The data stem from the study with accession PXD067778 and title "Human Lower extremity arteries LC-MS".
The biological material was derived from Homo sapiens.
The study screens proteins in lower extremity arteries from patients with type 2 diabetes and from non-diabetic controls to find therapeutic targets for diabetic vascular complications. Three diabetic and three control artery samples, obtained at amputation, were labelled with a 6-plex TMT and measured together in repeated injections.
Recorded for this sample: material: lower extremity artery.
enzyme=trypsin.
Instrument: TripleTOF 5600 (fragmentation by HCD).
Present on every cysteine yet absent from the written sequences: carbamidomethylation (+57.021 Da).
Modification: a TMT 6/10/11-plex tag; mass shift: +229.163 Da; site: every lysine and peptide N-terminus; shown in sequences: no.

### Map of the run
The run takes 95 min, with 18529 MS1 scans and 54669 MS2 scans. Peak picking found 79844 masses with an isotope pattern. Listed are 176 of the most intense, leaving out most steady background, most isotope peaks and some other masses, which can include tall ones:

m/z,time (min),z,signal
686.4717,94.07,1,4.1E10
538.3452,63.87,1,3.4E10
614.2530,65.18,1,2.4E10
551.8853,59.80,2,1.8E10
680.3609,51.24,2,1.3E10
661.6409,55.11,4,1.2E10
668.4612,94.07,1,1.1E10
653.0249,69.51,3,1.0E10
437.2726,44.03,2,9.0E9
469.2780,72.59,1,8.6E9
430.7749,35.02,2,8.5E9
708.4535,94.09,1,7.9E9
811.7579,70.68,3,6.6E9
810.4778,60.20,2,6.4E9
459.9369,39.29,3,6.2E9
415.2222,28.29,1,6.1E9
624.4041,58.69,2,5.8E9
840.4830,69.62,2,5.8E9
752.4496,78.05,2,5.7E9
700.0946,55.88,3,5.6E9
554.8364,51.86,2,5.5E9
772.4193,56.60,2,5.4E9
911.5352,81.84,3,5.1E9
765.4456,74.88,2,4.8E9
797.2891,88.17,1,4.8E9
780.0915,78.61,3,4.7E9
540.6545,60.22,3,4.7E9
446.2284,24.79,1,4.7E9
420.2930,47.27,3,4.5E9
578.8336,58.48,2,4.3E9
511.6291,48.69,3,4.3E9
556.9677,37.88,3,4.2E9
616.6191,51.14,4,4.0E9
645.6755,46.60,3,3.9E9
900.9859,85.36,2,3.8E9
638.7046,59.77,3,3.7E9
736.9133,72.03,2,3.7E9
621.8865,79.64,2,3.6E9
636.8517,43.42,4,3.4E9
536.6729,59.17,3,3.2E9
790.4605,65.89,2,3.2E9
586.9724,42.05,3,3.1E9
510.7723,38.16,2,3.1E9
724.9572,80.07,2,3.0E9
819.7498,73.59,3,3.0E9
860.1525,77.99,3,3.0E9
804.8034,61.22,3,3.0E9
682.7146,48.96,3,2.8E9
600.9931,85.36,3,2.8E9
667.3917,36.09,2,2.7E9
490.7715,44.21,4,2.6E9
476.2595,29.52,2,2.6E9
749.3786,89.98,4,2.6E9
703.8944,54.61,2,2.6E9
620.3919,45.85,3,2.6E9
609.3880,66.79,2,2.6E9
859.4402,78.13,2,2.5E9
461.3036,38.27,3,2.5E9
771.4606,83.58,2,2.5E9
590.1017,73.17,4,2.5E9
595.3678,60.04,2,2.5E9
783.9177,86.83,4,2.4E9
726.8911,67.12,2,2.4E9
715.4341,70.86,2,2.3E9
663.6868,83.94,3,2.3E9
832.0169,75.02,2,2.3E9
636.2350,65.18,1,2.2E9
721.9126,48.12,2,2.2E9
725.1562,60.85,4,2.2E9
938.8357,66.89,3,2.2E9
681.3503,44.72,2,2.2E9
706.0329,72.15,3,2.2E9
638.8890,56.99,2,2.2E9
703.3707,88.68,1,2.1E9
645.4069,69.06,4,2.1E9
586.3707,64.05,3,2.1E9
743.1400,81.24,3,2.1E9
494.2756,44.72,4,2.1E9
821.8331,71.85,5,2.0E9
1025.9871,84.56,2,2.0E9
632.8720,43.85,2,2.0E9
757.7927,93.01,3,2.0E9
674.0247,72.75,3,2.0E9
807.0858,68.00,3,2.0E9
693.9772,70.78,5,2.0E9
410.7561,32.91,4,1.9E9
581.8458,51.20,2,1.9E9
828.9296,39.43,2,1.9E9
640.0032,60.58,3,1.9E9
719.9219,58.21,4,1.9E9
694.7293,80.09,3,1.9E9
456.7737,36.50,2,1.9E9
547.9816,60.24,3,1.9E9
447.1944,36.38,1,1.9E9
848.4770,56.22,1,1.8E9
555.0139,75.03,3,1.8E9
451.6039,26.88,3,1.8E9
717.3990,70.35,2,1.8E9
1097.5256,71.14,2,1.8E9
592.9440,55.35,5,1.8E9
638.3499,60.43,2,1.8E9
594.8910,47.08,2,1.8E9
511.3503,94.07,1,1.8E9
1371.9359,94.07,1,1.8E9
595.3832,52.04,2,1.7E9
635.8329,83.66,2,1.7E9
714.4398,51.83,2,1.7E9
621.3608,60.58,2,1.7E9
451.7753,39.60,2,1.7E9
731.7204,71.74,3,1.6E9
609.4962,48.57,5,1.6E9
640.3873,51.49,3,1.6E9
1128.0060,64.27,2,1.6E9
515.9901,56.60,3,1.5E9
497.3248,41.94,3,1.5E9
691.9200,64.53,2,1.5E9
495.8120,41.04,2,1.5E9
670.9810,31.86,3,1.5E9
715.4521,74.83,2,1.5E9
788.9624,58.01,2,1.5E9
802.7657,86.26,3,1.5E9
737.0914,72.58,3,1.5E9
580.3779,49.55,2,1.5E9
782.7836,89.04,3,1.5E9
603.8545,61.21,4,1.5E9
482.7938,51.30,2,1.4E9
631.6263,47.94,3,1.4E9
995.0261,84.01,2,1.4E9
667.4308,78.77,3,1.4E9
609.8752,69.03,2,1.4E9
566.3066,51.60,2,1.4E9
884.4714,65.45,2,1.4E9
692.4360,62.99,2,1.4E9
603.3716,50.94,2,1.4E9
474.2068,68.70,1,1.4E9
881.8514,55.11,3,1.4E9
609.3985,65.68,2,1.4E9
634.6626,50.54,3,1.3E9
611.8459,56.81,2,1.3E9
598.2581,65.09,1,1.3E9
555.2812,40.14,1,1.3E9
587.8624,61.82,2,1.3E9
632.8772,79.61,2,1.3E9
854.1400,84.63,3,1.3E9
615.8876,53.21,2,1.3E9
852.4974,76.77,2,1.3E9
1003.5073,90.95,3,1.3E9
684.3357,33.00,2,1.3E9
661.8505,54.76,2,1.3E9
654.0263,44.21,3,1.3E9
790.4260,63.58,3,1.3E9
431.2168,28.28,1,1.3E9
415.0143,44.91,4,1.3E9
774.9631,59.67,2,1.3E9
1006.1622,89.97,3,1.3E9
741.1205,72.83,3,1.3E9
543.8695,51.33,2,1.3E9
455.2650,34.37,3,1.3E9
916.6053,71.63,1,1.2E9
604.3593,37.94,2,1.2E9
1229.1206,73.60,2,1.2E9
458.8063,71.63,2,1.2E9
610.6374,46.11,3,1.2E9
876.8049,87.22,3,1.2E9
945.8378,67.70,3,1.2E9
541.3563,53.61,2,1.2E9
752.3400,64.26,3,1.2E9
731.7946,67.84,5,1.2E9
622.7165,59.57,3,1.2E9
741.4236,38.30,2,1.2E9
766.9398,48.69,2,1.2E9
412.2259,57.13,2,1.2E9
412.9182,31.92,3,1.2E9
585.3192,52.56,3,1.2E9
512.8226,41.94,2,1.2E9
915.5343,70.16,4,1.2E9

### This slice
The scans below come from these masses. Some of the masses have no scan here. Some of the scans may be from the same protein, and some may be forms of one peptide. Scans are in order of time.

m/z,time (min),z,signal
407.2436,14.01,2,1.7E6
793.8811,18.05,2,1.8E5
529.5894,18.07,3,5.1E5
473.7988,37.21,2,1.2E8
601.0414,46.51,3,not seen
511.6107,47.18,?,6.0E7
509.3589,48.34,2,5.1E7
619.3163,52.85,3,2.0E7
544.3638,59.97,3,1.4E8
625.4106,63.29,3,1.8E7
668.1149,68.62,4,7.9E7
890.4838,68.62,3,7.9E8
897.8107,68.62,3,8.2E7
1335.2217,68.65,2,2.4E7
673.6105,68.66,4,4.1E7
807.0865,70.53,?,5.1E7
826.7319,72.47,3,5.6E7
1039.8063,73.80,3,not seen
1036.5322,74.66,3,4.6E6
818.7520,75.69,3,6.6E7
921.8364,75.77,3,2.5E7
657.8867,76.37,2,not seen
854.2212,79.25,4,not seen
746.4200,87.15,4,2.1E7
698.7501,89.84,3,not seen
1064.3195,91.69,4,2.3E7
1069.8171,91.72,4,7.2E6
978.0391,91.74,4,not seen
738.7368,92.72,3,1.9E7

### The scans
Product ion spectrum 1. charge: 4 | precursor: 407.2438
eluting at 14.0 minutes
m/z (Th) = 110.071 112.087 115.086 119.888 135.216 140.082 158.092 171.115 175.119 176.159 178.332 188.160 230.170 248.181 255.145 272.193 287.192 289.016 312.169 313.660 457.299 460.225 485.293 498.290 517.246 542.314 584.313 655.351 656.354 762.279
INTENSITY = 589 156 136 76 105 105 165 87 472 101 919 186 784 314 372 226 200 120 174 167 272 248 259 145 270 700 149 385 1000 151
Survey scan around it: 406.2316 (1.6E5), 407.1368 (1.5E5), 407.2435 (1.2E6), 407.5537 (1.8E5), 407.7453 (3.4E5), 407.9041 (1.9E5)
Leading candidate: none found

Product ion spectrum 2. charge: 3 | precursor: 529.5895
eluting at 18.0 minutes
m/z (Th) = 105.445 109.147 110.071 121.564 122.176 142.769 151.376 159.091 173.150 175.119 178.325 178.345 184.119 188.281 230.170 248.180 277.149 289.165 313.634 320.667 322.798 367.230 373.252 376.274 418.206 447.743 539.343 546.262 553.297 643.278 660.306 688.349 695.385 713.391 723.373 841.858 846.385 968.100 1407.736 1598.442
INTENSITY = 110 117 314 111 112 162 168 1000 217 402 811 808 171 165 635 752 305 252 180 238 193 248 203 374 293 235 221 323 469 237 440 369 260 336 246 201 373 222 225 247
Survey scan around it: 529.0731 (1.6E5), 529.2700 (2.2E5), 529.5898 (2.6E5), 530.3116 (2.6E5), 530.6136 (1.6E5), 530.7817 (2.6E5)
Leading candidate: HGESTWNQENR
P(correct): 99%
Fragment matches: immonium W = 159.091 | cleaved tag = 230.170 | b3 = 553.297 | y5 = 660.306 | y1 = 175.119 | y6 = 846.385 | y4 = 546.262 | immonium H = 110.071 | b3^2 = 277.149 | y3 = 418.206 | y2 = 289.165 | b1 = 367.230 | b5-18 = 723.373 | b4^2 = 320.667 | y5-17 = 643.278 | b1^2 = 184.119

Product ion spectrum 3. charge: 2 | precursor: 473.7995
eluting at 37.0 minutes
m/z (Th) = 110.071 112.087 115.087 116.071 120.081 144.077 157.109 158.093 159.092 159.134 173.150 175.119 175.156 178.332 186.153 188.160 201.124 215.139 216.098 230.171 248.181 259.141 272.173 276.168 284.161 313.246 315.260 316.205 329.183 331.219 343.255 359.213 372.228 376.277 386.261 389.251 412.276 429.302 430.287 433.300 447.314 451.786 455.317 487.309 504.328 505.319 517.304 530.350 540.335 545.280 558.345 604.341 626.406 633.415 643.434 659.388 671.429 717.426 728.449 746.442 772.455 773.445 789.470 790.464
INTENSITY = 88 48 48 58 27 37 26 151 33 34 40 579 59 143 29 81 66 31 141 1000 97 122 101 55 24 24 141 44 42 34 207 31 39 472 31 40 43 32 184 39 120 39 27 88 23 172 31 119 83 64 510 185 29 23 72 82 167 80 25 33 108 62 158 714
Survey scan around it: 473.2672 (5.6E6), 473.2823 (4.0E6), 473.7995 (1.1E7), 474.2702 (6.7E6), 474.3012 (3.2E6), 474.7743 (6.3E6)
Leading candidate: LSGATIR
P(correct): 98%
Fragment matches: cleaved tag = 230.171 | y1 = 175.119 | b4 = 558.345 | b1 = 343.255 | y6 = 604.341 | b2 = 430.287 | y1-17 = 158.093 | a1 = 315.260 | internal-SGA = 216.098 | a4 = 530.350 | b3 = 487.309 | b4-18 = 540.335 | b5 = 659.388 | immonium R-17 = 112.087 | b2-18 = 412.276 | y3 = 389.251 | y3-17 = 372.228 | y5 = 517.304 | y1-18 = 157.109

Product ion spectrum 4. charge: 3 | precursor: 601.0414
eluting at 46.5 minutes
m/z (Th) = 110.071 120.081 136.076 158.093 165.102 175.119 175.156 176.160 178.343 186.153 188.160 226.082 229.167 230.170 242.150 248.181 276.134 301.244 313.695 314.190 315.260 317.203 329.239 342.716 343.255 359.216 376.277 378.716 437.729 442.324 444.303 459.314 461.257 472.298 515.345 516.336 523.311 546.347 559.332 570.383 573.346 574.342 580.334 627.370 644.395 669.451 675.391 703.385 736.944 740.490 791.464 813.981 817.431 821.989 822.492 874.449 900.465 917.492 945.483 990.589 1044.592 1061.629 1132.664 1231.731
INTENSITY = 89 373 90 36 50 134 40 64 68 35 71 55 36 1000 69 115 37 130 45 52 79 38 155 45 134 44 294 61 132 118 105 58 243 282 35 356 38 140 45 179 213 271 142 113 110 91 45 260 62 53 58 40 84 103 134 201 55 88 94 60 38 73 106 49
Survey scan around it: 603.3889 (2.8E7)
Leading candidate: VIQVAAGSSNLKR
P(correct): 99%
Fragment matches: cleaved tag = 230.170 | b3 = 570.383 | b1 = 329.239 | y1 = 175.119 | a1 = 301.244 | b2 = 442.324 | y9 = 1132.664 | b4 = 669.451 | y8 = 1061.629 | y12^2 = 736.944 | y7 = 990.589 | b5 = 740.490 | y10 = 1231.731 | y8-17 = 1044.592 | y1-17 = 158.093
Probably co-isolated: SSGIENGAFQGM[Oxidation]K, charge 3, m/z 600.65; its peaks: y1 = 376.277 | b3 = 461.257 | y2 = 523.311 | b4 = 574.342 | y3 = 580.334 | b5 = 703.385 | b6 = 817.431 | b7 = 874.449 | b8 = 945.483

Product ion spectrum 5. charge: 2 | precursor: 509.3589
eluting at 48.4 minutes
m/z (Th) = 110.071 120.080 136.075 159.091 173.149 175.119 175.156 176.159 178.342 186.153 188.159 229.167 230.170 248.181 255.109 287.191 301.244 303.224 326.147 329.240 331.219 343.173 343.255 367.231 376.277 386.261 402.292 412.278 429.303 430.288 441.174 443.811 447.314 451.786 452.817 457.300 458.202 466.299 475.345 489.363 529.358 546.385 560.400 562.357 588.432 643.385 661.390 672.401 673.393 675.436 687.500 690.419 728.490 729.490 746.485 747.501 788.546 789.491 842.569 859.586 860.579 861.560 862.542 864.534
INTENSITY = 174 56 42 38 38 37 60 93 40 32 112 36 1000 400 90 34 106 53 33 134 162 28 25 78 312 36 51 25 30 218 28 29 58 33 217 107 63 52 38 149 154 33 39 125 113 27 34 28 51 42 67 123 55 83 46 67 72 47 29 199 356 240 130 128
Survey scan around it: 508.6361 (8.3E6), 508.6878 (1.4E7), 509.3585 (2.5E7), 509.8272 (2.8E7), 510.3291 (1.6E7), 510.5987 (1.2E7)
Leading candidate: not identified

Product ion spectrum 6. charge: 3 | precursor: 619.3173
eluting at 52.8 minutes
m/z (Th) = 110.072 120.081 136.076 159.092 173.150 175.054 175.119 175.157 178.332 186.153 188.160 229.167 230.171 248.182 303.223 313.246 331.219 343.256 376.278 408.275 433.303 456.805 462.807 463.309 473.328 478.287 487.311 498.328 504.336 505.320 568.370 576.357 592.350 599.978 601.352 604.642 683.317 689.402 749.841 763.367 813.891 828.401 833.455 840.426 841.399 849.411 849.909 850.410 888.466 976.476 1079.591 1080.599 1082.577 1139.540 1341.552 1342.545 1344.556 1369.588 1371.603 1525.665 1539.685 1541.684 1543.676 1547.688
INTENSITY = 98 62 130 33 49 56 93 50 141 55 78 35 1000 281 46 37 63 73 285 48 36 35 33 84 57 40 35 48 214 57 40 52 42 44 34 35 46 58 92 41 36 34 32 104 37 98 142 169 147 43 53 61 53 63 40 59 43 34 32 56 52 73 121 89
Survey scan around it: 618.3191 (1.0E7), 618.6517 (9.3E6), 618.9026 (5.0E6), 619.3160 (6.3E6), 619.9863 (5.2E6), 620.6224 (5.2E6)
Leading candidate: unknown

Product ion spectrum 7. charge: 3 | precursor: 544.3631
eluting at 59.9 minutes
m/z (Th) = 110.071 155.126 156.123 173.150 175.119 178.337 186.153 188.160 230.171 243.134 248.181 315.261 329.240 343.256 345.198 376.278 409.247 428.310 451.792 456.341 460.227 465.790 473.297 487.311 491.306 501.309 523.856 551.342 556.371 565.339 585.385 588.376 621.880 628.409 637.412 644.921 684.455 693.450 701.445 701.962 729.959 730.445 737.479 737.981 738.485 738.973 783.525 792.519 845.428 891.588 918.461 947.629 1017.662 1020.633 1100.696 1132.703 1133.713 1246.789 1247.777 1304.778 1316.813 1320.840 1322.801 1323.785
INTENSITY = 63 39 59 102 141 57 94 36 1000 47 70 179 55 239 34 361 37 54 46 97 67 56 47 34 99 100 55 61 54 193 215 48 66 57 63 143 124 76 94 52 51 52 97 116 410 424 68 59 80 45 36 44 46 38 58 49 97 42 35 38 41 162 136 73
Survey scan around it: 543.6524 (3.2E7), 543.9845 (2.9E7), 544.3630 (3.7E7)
Leading candidate: ILEVVKDK
P(correct): 99%
Fragment matches: cleaved tag = 230.171 | y1 = 376.278 | b1 = 343.256 | b3 = 585.385 | a1 = 315.261 | y7^2 = 644.921 | b4 = 684.455 | y2 = 491.306 | b2 = 456.341 | b5 = 783.525 | b7^2 = 628.409 | y5^2 = 523.856 | y6^2 = 588.376 | y2-18 = 473.297 | y4 = 947.629

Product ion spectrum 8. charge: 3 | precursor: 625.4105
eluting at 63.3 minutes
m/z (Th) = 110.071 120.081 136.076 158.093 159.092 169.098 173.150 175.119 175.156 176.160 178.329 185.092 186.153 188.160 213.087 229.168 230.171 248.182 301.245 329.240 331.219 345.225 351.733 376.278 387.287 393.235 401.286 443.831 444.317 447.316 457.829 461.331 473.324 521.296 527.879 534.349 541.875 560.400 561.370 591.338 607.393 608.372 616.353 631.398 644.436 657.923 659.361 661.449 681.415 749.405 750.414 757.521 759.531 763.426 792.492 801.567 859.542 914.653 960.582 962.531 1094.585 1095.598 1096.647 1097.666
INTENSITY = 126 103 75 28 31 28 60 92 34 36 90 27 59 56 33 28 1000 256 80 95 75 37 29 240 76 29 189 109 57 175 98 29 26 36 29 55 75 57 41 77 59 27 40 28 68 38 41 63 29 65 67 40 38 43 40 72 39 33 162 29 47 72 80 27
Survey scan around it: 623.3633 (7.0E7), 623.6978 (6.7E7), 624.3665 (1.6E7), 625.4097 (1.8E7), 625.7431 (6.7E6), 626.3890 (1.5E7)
Leading candidate: TLKIPAMTIAK
P(correct): 99%
Fragment matches: cleaved tag = 230.171 | y1 = 376.278 | b3^2 = 401.286 | y2 = 447.316 | y7 = 960.582 | b4^2 = 457.829 | b6^2 = 541.875 | b1 = 331.219 | b3 = 801.567 | y4 = 661.449 | b7^2 = 607.393 | y3 = 560.400 | y5 = 792.492 | b8^2 = 657.923 | b4 = 914.653

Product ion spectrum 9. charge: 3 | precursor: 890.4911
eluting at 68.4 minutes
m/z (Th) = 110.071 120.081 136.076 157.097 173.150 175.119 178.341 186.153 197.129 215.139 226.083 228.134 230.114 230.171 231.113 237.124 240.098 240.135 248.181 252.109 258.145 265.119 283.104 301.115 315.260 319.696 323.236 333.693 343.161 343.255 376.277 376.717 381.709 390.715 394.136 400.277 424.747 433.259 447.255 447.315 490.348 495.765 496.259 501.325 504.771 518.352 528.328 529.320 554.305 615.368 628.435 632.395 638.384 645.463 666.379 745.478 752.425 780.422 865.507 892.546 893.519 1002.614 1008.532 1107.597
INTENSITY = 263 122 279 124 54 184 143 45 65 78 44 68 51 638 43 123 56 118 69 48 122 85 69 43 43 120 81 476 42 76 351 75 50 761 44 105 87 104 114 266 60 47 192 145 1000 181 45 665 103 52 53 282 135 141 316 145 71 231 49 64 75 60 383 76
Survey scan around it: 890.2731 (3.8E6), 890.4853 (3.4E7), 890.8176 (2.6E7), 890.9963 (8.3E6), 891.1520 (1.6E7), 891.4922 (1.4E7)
Leading candidate: LGEHNIDVLEGNEQFINAAK
P(correct): 90%
Fragment matches: b7^2 = 504.771 | b5^2 = 390.715 | b3 = 529.320 | cleaved tag = 230.171 | b4^2 = 333.693 | b7 = 1008.532 | y1 = 376.277 | b4 = 666.379 | y4 = 632.395 | y2 = 447.315 | immonium H = 110.071 | b5 = 780.422 | b7-17^2 = 496.259 | y3 = 518.352 | a3 = 501.325 | y5 = 745.478 | a4 = 638.384 | immonium F = 120.081 | b6^2 = 447.255 | b2 = 400.277 | b8^2 = 554.305 | b8 = 1107.597 | b1 = 343.255 | a5 = 752.425 | internal-EGN-18 = 283.104 | internal-NI = 228.134 | y6 = 892.546 | y4-17 = 615.368 | b5-18^2 = 381.709 | internal-HN = 252.109 | b7-18^2 = 495.765 | internal-EGN = 301.115 | a1 = 315.260 | internal-NID = 343.161

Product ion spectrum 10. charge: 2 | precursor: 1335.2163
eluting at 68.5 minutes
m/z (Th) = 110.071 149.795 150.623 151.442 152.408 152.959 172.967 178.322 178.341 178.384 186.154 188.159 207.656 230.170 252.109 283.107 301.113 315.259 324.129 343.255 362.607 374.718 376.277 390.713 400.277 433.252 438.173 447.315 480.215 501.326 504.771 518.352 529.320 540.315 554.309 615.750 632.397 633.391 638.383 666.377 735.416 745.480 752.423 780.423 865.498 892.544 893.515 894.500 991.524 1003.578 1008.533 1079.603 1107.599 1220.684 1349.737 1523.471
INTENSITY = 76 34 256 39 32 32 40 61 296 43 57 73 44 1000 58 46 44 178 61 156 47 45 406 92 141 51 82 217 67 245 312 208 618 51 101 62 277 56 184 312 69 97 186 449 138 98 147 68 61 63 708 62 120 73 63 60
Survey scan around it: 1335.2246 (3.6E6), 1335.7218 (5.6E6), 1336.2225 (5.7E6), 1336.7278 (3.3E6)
Same neutral mass as scan 9, in a different charge state and at about the same time. The peaks in common include scan 9's b7, b8, y1, y2, y3, y4, y5 and y6.
Leading candidate: LGEHNIDVLEGNEQFINAAK
P(correct): 99%
Fragment matches: cleaved tag = 230.170 | b7 = 1008.533 | b3 = 529.320 | b5 = 780.423 | y1 = 376.277 | b4 = 666.377 | y4 = 632.397 | a3 = 501.326 | y2 = 447.315 | y3 = 518.352 | a5 = 752.423 | a4 = 638.383 | a1 = 315.259 | b1 = 343.255 | b6 = 893.515 | b2 = 400.277 | b8 = 1107.599 | y6 = 892.544 | y5 = 745.480 | internal-GEHN = 438.173 | immonium H = 110.071 | b9 = 1220.684 | b10 = 1349.737 | y7-17 = 1003.578 | a8 = 1079.603 | internal-GEH = 324.129 | internal-HN = 252.109 | internal-EGN-18 = 283.107 | internal-EGN = 301.113

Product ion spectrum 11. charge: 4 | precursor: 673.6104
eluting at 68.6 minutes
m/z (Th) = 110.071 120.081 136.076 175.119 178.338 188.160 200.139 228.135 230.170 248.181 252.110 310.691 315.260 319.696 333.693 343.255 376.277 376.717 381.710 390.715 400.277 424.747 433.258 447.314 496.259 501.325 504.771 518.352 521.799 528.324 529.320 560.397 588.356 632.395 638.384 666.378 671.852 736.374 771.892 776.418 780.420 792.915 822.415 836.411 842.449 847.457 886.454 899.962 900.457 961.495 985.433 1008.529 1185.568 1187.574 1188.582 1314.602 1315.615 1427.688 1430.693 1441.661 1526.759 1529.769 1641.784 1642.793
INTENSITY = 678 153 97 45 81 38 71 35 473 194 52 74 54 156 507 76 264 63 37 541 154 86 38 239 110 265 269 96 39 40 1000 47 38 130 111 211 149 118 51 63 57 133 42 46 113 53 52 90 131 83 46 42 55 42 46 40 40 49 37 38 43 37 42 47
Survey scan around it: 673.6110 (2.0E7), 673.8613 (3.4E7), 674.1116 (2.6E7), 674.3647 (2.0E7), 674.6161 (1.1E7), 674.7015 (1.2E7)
Compared with scan 9, this peptide measures about 21.96 Da heavier. Recurring here: scan 9's b5, b5^2, b7, b7^2, y1, y2, y3 and y4.
Leading candidate: LGEHNIDVLEGNEQFINAAK plus a sodium ion in place of a proton (+21.982 Da), site not determined
P(correct): 90%
Fragment matches: b3 = 529.320 | immonium H = 110.071 | b5^2 = 390.715 | b4^2 = 333.693 | cleaved tag = 230.170 | b7^2 = 504.771 | a3 = 501.325 | y1 = 376.277 | y2 = 447.314 | b4 = 666.378 | b2 = 400.277 | immonium F = 120.081 | y12^2 = 792.915 | y14^2 isotope = 900.457 | y4 = 632.395 | y11^2 = 736.374 | y13^2 = 842.449 | a4 = 638.384 | b7-17^2 = 496.259 | y3 = 518.352 | y14^2 = 899.962 | b1 = 343.255 | internal-NI-28 = 200.139 | b5 = 780.420 | a1 = 315.260 | internal-HN = 252.110 | b12^2 = 771.892 | b13^2 = 836.411 | b7 = 1008.529 | b5-18^2 = 381.710 | internal-NI = 228.135

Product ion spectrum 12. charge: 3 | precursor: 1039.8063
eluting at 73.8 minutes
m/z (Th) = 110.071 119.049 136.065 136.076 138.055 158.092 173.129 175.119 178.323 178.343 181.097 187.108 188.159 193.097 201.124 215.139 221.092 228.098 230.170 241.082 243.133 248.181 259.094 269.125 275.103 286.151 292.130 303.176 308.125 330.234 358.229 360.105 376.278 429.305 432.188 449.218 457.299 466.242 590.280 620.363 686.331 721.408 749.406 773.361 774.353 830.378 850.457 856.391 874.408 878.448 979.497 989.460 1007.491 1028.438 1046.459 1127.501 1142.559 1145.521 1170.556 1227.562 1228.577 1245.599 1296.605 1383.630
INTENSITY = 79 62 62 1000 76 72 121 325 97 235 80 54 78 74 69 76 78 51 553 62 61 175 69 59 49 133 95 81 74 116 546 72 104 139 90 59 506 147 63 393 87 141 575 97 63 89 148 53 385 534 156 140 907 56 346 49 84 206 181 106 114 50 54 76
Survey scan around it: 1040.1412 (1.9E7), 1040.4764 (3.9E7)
Leading candidate: QVYEEEYGSSLEDDVVGDTSGYYQR
P(correct): 99%
Fragment matches: immonium Y = 136.076 | b6 = 1007.491 | b4 = 749.406 | cleaved tag = 230.170 | b1 = 358.229 | b5 = 878.448 | b2 = 457.299 | b3 = 620.363 | y7 = 874.408 | y9 = 1046.459 | y1 = 175.119 | y10 = 1145.521 | b7 = 1170.556 | a6 = 979.497 | a5 = 850.457 | y3 = 466.242 | a4 = 721.408 | a2 = 429.305 | y2-17 = 286.151 | internal-SL-28 = 173.129 | a1 = 330.234 | y6 = 773.361 | internal-YQ = 292.130 | y5 = 686.331 | a7 = 1142.559 | y2 = 303.176 | internal-YG = 221.092 | internal-LE-28 = 215.139 | b10-18 = 1383.630 | internal-YG-28 = 193.097 | internal-YGS = 308.125 | internal-EDD = 360.105 | y1-17 = 158.092 | internal-EE = 259.094 | internal-SL = 201.124 | internal-EE-18 = 241.082 | internal-LE = 243.133 | y3-17 = 449.218 | y9-18 = 1028.438 | b9-18 = 1296.605 | y7-18 = 856.391

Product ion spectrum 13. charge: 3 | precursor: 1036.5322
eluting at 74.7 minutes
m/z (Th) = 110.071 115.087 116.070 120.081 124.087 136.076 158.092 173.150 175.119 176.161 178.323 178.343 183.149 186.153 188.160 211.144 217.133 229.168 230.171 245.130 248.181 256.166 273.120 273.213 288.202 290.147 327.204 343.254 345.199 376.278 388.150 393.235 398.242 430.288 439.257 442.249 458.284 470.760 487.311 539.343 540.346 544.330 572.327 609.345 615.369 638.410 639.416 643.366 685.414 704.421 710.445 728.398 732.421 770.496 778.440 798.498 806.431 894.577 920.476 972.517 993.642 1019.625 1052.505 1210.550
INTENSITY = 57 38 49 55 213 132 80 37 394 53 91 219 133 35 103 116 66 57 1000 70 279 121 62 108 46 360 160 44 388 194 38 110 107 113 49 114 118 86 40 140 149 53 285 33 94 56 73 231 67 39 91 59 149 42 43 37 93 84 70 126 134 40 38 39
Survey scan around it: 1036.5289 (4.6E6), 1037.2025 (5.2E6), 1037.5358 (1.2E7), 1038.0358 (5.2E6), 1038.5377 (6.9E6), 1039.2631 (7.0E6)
Leading candidate: DINAYNCEEPTEKLPFPIIDDR
P(correct): 90%
Fragment matches: cleaved tag = 230.171 | y1 = 175.119 | b1 = 345.199 | y2 = 290.147 | b3 = 572.327 | b4 = 643.366 | immonium Y = 136.076 | y8 = 972.517 | b2 = 458.284 | a2 = 430.288 | a4 = 615.369 | b5 = 806.431 | y1-17 = 158.092 | b6 = 920.476 | internal-PTEK = 685.414 | y2-17 = 273.120 | y6 = 728.398 | immonium F = 120.081 | a3 = 544.330 | internal-PIID = 439.257 | y3-17 = 388.150 | internal-PTEKL = 798.498

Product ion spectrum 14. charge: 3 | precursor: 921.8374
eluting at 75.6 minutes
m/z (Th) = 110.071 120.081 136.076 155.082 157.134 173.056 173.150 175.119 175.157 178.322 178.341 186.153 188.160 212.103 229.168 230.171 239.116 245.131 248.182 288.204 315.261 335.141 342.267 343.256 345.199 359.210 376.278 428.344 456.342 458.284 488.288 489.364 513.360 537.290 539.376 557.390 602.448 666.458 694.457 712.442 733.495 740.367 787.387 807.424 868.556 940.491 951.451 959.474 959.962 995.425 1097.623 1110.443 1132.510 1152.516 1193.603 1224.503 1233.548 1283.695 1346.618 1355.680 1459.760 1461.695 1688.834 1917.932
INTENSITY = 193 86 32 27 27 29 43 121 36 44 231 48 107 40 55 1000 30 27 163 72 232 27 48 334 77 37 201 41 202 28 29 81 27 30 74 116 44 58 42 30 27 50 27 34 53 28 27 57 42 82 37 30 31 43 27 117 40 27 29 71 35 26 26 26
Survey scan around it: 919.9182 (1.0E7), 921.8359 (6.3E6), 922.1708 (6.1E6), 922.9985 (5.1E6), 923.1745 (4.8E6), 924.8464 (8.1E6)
Leading candidate: IITHPNFNGNTLDNDIMLIK and a sodium ion in place of a proton (+21.982 Da), position not fixed by the fragments
P(correct): 90%
Fragment matches: cleaved tag = 230.171 | b1 = 343.256 | a1 = 315.261 | b2 = 456.342 | y1 = 376.278 | immonium H = 110.071 | b3 = 557.390 | immonium F = 120.081 | y2 = 489.364 | b3-18 = 539.376 | a4 = 666.458 | b15^2 = 959.474 | y3 = 602.448 | b4 = 694.457 | a2 = 428.344 | y7 = 1097.623 | y4 = 733.495 | b15 = 1917.932

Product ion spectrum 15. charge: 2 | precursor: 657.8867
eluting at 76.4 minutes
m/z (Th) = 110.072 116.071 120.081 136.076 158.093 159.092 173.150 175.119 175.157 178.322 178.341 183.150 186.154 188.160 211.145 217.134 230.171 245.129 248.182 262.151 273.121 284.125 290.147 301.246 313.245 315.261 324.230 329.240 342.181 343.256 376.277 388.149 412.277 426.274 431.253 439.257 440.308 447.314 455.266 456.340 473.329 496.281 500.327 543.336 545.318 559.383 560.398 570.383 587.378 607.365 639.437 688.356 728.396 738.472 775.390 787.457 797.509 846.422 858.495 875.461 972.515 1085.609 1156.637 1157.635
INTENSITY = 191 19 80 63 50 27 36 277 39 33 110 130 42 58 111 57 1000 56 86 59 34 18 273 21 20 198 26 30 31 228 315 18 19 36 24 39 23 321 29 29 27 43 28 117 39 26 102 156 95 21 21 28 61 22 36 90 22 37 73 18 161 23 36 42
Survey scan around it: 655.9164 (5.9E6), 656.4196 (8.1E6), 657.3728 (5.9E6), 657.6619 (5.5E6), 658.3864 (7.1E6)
Against scan 13, this peptide measures about 1792.82 Da lighter. The peaks in common include that scan's y1, y2, y6 and y8.
Leading candidate: LPFPIIDDR
P(correct): 99%
Fragment matches: cleaved tag = 230.171 | y1 = 175.119 | y2 = 290.147 | b1 = 343.256 | a1 = 315.261 | y8 = 972.515 | b3 = 587.378 | immonium F = 120.081 | y6 = 728.396 | y1-17 = 158.093 | internal-PIID = 439.257 | y2-17 = 273.121 | internal-PFP = 342.181 | internal-PFPI = 455.266 | internal-PII = 324.230 | a3 = 559.383 | b2 = 440.308 | b5 = 797.509 | y7 = 875.461 | y3-17 = 388.149

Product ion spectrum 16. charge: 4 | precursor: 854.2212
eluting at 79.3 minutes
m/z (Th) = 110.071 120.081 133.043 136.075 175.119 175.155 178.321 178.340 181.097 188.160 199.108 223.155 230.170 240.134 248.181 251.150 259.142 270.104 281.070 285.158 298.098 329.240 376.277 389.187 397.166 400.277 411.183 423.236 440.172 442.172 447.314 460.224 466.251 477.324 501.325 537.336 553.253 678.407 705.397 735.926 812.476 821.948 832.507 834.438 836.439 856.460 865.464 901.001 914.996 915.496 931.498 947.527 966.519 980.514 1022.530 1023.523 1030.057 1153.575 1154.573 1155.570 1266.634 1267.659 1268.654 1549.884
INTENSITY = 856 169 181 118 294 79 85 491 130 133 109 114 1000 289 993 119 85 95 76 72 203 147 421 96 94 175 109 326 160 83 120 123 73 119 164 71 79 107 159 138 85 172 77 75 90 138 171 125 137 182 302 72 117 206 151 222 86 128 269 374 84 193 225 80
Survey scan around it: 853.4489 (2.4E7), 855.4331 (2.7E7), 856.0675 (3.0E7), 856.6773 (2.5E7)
Leading candidate: VATPVDWKDGDSVMVLPTIPEEEAK
P(correct): 99%
Fragment matches: cleaved tag = 230.170 | y1 = 376.277 | y6 = 931.498 | b14^2 = 980.514 | b13^2 isotope = 915.496 | b2 = 400.277 | b11^2 = 821.948 | b12^2 = 865.464 | b3 = 501.325 | y4 = 705.397 | b1 = 329.240 | b9^2 = 735.926 | b12-18^2 = 856.460 | b13^2 = 914.996 | y2 = 447.314 | b8^2 = 678.407 | b15^2 = 1030.057 | b6 = 812.476 | y5 = 834.438 | y6^2 = 466.251

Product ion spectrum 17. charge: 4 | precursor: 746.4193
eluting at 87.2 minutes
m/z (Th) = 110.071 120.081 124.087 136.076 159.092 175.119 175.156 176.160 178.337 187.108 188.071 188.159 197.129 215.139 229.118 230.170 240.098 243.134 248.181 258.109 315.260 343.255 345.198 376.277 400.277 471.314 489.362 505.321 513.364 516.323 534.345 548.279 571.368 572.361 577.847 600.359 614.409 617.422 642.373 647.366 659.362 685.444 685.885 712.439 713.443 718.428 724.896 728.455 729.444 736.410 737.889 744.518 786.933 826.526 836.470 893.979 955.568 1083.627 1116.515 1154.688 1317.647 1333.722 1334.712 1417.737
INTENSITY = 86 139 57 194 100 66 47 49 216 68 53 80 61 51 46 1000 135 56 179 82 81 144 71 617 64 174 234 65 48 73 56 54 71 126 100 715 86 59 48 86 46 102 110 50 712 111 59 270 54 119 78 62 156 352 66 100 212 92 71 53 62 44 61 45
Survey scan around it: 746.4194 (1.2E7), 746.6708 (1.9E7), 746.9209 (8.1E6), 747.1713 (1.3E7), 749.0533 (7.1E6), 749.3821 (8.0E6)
Leading candidate: IQEIIEQLDVTTSEYEKEK
P(correct): 99%
Fragment matches: cleaved tag = 230.170 | b3 = 600.359 | b4 = 713.443 | y1 = 376.277 | b5 = 826.526 | b6 = 955.568 | immonium Y = 136.076 | b2 = 471.314 | y9^2 = 786.933 | b1 = 343.255 | internal-QE-18 = 240.098 | a3 = 572.361 | y8^2 = 736.410 | y7^2 = 685.885 | a4 = 685.444 | y5^2 = 577.847 | y11^2 = 893.979 | b7 = 1083.627 | internal-QE = 258.109 | a1 = 315.260 | y10^2 = 836.470 | y2 = 505.321 | internal-EI = 243.134 | y5 = 1154.688 | internal-EI-28 = 215.139 | y6^2 = 642.373 | internal-LD = 229.118

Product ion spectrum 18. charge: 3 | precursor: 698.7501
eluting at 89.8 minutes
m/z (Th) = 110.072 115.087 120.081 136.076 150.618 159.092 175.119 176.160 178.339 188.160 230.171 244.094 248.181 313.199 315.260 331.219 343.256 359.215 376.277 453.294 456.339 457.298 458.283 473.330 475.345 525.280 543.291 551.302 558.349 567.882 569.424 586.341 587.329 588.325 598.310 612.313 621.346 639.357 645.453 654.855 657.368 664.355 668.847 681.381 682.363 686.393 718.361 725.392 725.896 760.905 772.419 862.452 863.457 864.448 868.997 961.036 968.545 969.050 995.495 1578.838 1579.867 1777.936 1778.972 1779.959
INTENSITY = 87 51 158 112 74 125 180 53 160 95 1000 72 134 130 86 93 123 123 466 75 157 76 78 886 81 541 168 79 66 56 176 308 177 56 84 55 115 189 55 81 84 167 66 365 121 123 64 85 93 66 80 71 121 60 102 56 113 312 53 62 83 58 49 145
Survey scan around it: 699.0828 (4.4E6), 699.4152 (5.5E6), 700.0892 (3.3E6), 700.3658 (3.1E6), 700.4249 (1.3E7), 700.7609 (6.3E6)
Leading candidate: ETSGNLEQLLLAVVK, carrying a sodium ion in place of a proton (+21.982 Da) at an undetermined site
P(correct): 40%
Fragment matches: cleaved tag = 230.171 | y1 = 376.277 | b1 = 359.215 | a1 = 331.219 | y2 = 475.345 | b5 = 718.361 | y4 = 645.453

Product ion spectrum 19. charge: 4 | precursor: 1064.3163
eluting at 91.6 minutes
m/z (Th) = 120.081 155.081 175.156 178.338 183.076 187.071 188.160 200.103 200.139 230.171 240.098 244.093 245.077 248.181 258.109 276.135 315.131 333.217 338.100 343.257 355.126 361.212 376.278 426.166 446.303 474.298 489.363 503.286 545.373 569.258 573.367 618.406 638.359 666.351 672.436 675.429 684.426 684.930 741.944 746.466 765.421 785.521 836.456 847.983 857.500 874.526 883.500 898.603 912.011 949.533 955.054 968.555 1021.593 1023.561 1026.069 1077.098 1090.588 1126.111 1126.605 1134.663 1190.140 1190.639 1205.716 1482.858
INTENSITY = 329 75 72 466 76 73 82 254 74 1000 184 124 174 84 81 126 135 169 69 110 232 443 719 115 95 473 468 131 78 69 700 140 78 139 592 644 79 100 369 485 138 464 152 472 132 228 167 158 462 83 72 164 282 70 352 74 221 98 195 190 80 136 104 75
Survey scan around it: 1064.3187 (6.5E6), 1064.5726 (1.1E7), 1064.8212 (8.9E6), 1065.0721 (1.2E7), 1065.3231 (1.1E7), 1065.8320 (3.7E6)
Leading candidate: MLVVLLQANRDPDAGIDEAQVEQDAQALFQAGELK
P(correct): 99%
Fragment matches: cleaved tag = 230.171 | y1 = 376.278 | b3 = 573.367 | y4 = 675.429 | b4 = 672.436 | y5 = 746.466 | b2 = 474.298 | b13^2 = 847.983 | y2 = 489.363 | b5 = 785.521 | b15^2 = 912.011 | b1 = 361.212 | b11^2 = 741.944 | b17^2 = 1026.069 | immonium F = 120.081 | y7 = 1021.593 | internal-QA = 200.103 | y6 = 874.526 | b18^2 = 1090.588 | b19^2 isotope = 1126.605 | internal-EQ-18 = 240.098 | internal-DE = 245.077 | a1 = 333.217 | b14^2 = 883.500 | b16^2 = 968.555 | b6 = 898.603 | y3 = 618.406 | b20^2 isotope = 1190.639 | internal-QDA = 315.131 | y6-17 = 857.500 | internal-FQ = 276.135 | internal-QD = 244.093 | y9 = 1205.716 | b10^2 isotope = 684.930 | b19^2 = 1126.111 | a2 = 446.303 | internal-EQ = 258.109 | b20^2 = 1190.140 | b10^2 = 684.426 | a3 = 545.373 | internal-DA = 187.071 | internal-PDAGID = 569.258

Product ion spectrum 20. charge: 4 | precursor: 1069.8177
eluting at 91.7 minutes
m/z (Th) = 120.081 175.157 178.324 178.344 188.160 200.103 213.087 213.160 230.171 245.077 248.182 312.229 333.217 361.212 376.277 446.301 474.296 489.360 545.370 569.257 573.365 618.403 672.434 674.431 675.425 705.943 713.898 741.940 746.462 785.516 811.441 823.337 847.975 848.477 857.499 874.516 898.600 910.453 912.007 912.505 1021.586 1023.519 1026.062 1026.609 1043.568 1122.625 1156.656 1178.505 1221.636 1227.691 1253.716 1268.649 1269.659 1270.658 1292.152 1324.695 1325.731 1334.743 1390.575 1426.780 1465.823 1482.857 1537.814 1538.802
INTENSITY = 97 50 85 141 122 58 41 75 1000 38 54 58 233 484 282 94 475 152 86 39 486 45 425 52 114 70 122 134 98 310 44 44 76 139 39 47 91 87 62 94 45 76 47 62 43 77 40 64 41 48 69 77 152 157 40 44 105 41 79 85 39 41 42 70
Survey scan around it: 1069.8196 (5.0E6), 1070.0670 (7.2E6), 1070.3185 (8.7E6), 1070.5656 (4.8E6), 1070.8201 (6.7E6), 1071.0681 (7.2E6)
Leading candidate: not identified

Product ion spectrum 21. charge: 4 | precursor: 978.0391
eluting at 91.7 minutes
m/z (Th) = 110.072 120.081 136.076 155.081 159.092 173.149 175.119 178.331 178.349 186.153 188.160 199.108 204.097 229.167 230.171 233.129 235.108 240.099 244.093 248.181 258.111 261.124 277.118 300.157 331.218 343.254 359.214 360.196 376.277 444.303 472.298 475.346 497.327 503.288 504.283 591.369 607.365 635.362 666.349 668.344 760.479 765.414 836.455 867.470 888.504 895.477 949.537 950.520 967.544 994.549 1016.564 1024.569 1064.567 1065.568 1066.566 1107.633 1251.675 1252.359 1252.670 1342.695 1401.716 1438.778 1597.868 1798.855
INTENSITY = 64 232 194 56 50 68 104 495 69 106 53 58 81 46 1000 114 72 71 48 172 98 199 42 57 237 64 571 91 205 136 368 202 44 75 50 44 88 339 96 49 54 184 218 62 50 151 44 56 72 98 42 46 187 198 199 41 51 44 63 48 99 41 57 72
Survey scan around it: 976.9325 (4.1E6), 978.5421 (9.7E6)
Leading candidate: EIYPYVIQELRPTLNELGISTPEELGLDKV + a sodium ion in place of a proton (+21.982 Da) (site open)
P(correct): 40%
Fragment matches: cleaved tag = 230.171 | b1 = 359.214 | b2 = 472.298 | b3 = 635.362 | a1 = 331.218 | y2 = 475.346 | immonium Y = 136.076 | b5 = 895.477 | a2 = 444.303 | b6 = 994.549 | internal-PYV = 360.196 | a3 = 607.365 | internal-ELG = 300.157 | y5 = 760.479 | y7-17^2 = 504.283 | b7 = 1107.633

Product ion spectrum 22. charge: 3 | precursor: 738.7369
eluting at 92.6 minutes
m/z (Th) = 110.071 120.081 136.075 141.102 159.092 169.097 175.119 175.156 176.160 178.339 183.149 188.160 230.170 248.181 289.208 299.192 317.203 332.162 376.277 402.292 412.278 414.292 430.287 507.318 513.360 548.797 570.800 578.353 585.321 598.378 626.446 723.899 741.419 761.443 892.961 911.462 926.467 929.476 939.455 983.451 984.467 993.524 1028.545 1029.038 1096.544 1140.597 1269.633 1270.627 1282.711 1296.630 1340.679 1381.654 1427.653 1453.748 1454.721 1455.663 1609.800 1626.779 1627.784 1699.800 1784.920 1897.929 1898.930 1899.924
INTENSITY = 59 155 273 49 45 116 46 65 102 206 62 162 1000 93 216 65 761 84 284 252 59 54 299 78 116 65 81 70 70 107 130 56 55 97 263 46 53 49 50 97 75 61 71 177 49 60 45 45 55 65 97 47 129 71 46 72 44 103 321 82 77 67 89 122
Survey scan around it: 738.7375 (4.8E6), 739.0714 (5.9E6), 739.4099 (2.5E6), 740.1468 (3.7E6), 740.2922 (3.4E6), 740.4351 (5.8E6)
Leading candidate: unknown

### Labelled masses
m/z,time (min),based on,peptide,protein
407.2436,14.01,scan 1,unassigned,-
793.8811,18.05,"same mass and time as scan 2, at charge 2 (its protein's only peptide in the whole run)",HGESTWNQENR,PGAM2 (rests on one peptide)
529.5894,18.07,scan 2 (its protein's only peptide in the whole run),HGESTWNQENR,PGAM2 (rests on one peptide)
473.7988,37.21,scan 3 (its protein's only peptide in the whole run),LSGATIR,SPTLC2 (or a close relative) (rests on one peptide)
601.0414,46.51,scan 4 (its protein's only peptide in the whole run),VIQVAAGSSNLKR,ALDH2 (rests on one peptide)
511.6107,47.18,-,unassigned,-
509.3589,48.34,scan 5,unassigned,-
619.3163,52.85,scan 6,unassigned,-
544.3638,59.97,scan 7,ILEVVKDK,COX5A
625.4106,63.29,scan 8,TLKIPAMTIAK,HSPD1
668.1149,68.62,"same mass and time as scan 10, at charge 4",LGEHNIDVLEGNEQFINAAK,"Trypsin (P00761) of Sus scrofa, a contaminant"
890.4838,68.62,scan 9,LGEHNIDVLEGNEQFINAAK,"Trypsin (P00761) of Sus scrofa, a contaminant"
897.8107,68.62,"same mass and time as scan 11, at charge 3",LGEHNIDVLEGNEQFINAAK with a sodium ion in place of a proton (+21.982 Da) (unlocalised),"Trypsin (P00761) of Sus scrofa, a contaminant"
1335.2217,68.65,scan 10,LGEHNIDVLEGNEQFINAAK,"Trypsin (P00761) of Sus scrofa, a contaminant"
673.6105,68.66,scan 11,"LGEHNIDVLEGNEQFINAAK plus a sodium ion in place of a proton (+21.982 Da), site not determined","Trypsin (P00761) of Sus scrofa, a contaminant"
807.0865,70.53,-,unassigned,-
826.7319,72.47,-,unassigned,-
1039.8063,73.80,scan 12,QVYEEEYGSSLEDDVVGDTSGYYQR,ANXA5
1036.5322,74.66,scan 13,DINAYNCEEPTEKLPFPIIDDR,PRDX6
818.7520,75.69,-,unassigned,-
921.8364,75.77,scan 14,IITHPNFNGNTLDNDIMLIK with a sodium ion in place of a proton (+21.982 Da) (unlocalised),"Trypsin (P00761) of Sus scrofa, a contaminant"
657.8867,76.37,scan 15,LPFPIIDDR,PRDX6
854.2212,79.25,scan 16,VATPVDWKDGDSVMVLPTIPEEEAK,PRDX6
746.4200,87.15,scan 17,IQEIIEQLDVTTSEYEKEK,HSPD1
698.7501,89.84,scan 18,"ETSGNLEQLLLAVVK, carrying a sodium ion in place of a proton (+21.982 Da) at an undetermined site (only a guess)","ANXA5, if the peptide is right"
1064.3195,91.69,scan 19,MLVVLLQANRDPDAGIDEAQVEQDAQALFQAGELK,ANXA5
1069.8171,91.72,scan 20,unassigned,-
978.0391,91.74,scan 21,EIYPYVIQELRPTLNELGISTPEELGLDKV with a sodium ion in place of a proton (+21.982 Da); the site is not settled (only a guess),"COX5A, if the peptide is right"
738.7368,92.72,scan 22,unassigned,-

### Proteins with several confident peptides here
- Scans 8 and 17: 2 peptides of 60 kDa heat shock protein, mitochondrial (HSPD1, P10809). These scans cover residues 371-389 and 471-481 of its 573 residues.
- Scans 9, 10, 11 and 14: 2 peptides of Trypsin (P00761, Sus scrofa), a common contaminant. These scans cover residues 58-97 of its 231 residues.
- Scans 12 and 19: 2 peptides of Annexin A5 (ANXA5, P08758). These scans cover residues 127-186 of its 320 residues. Scan 18 may belong here too.
- Scans 13, 15 and 16: 3 peptides of Peroxiredoxin-6 (PRDX6, P30041). These scans cover residues 85-106 and 175-199 of its 224 residues.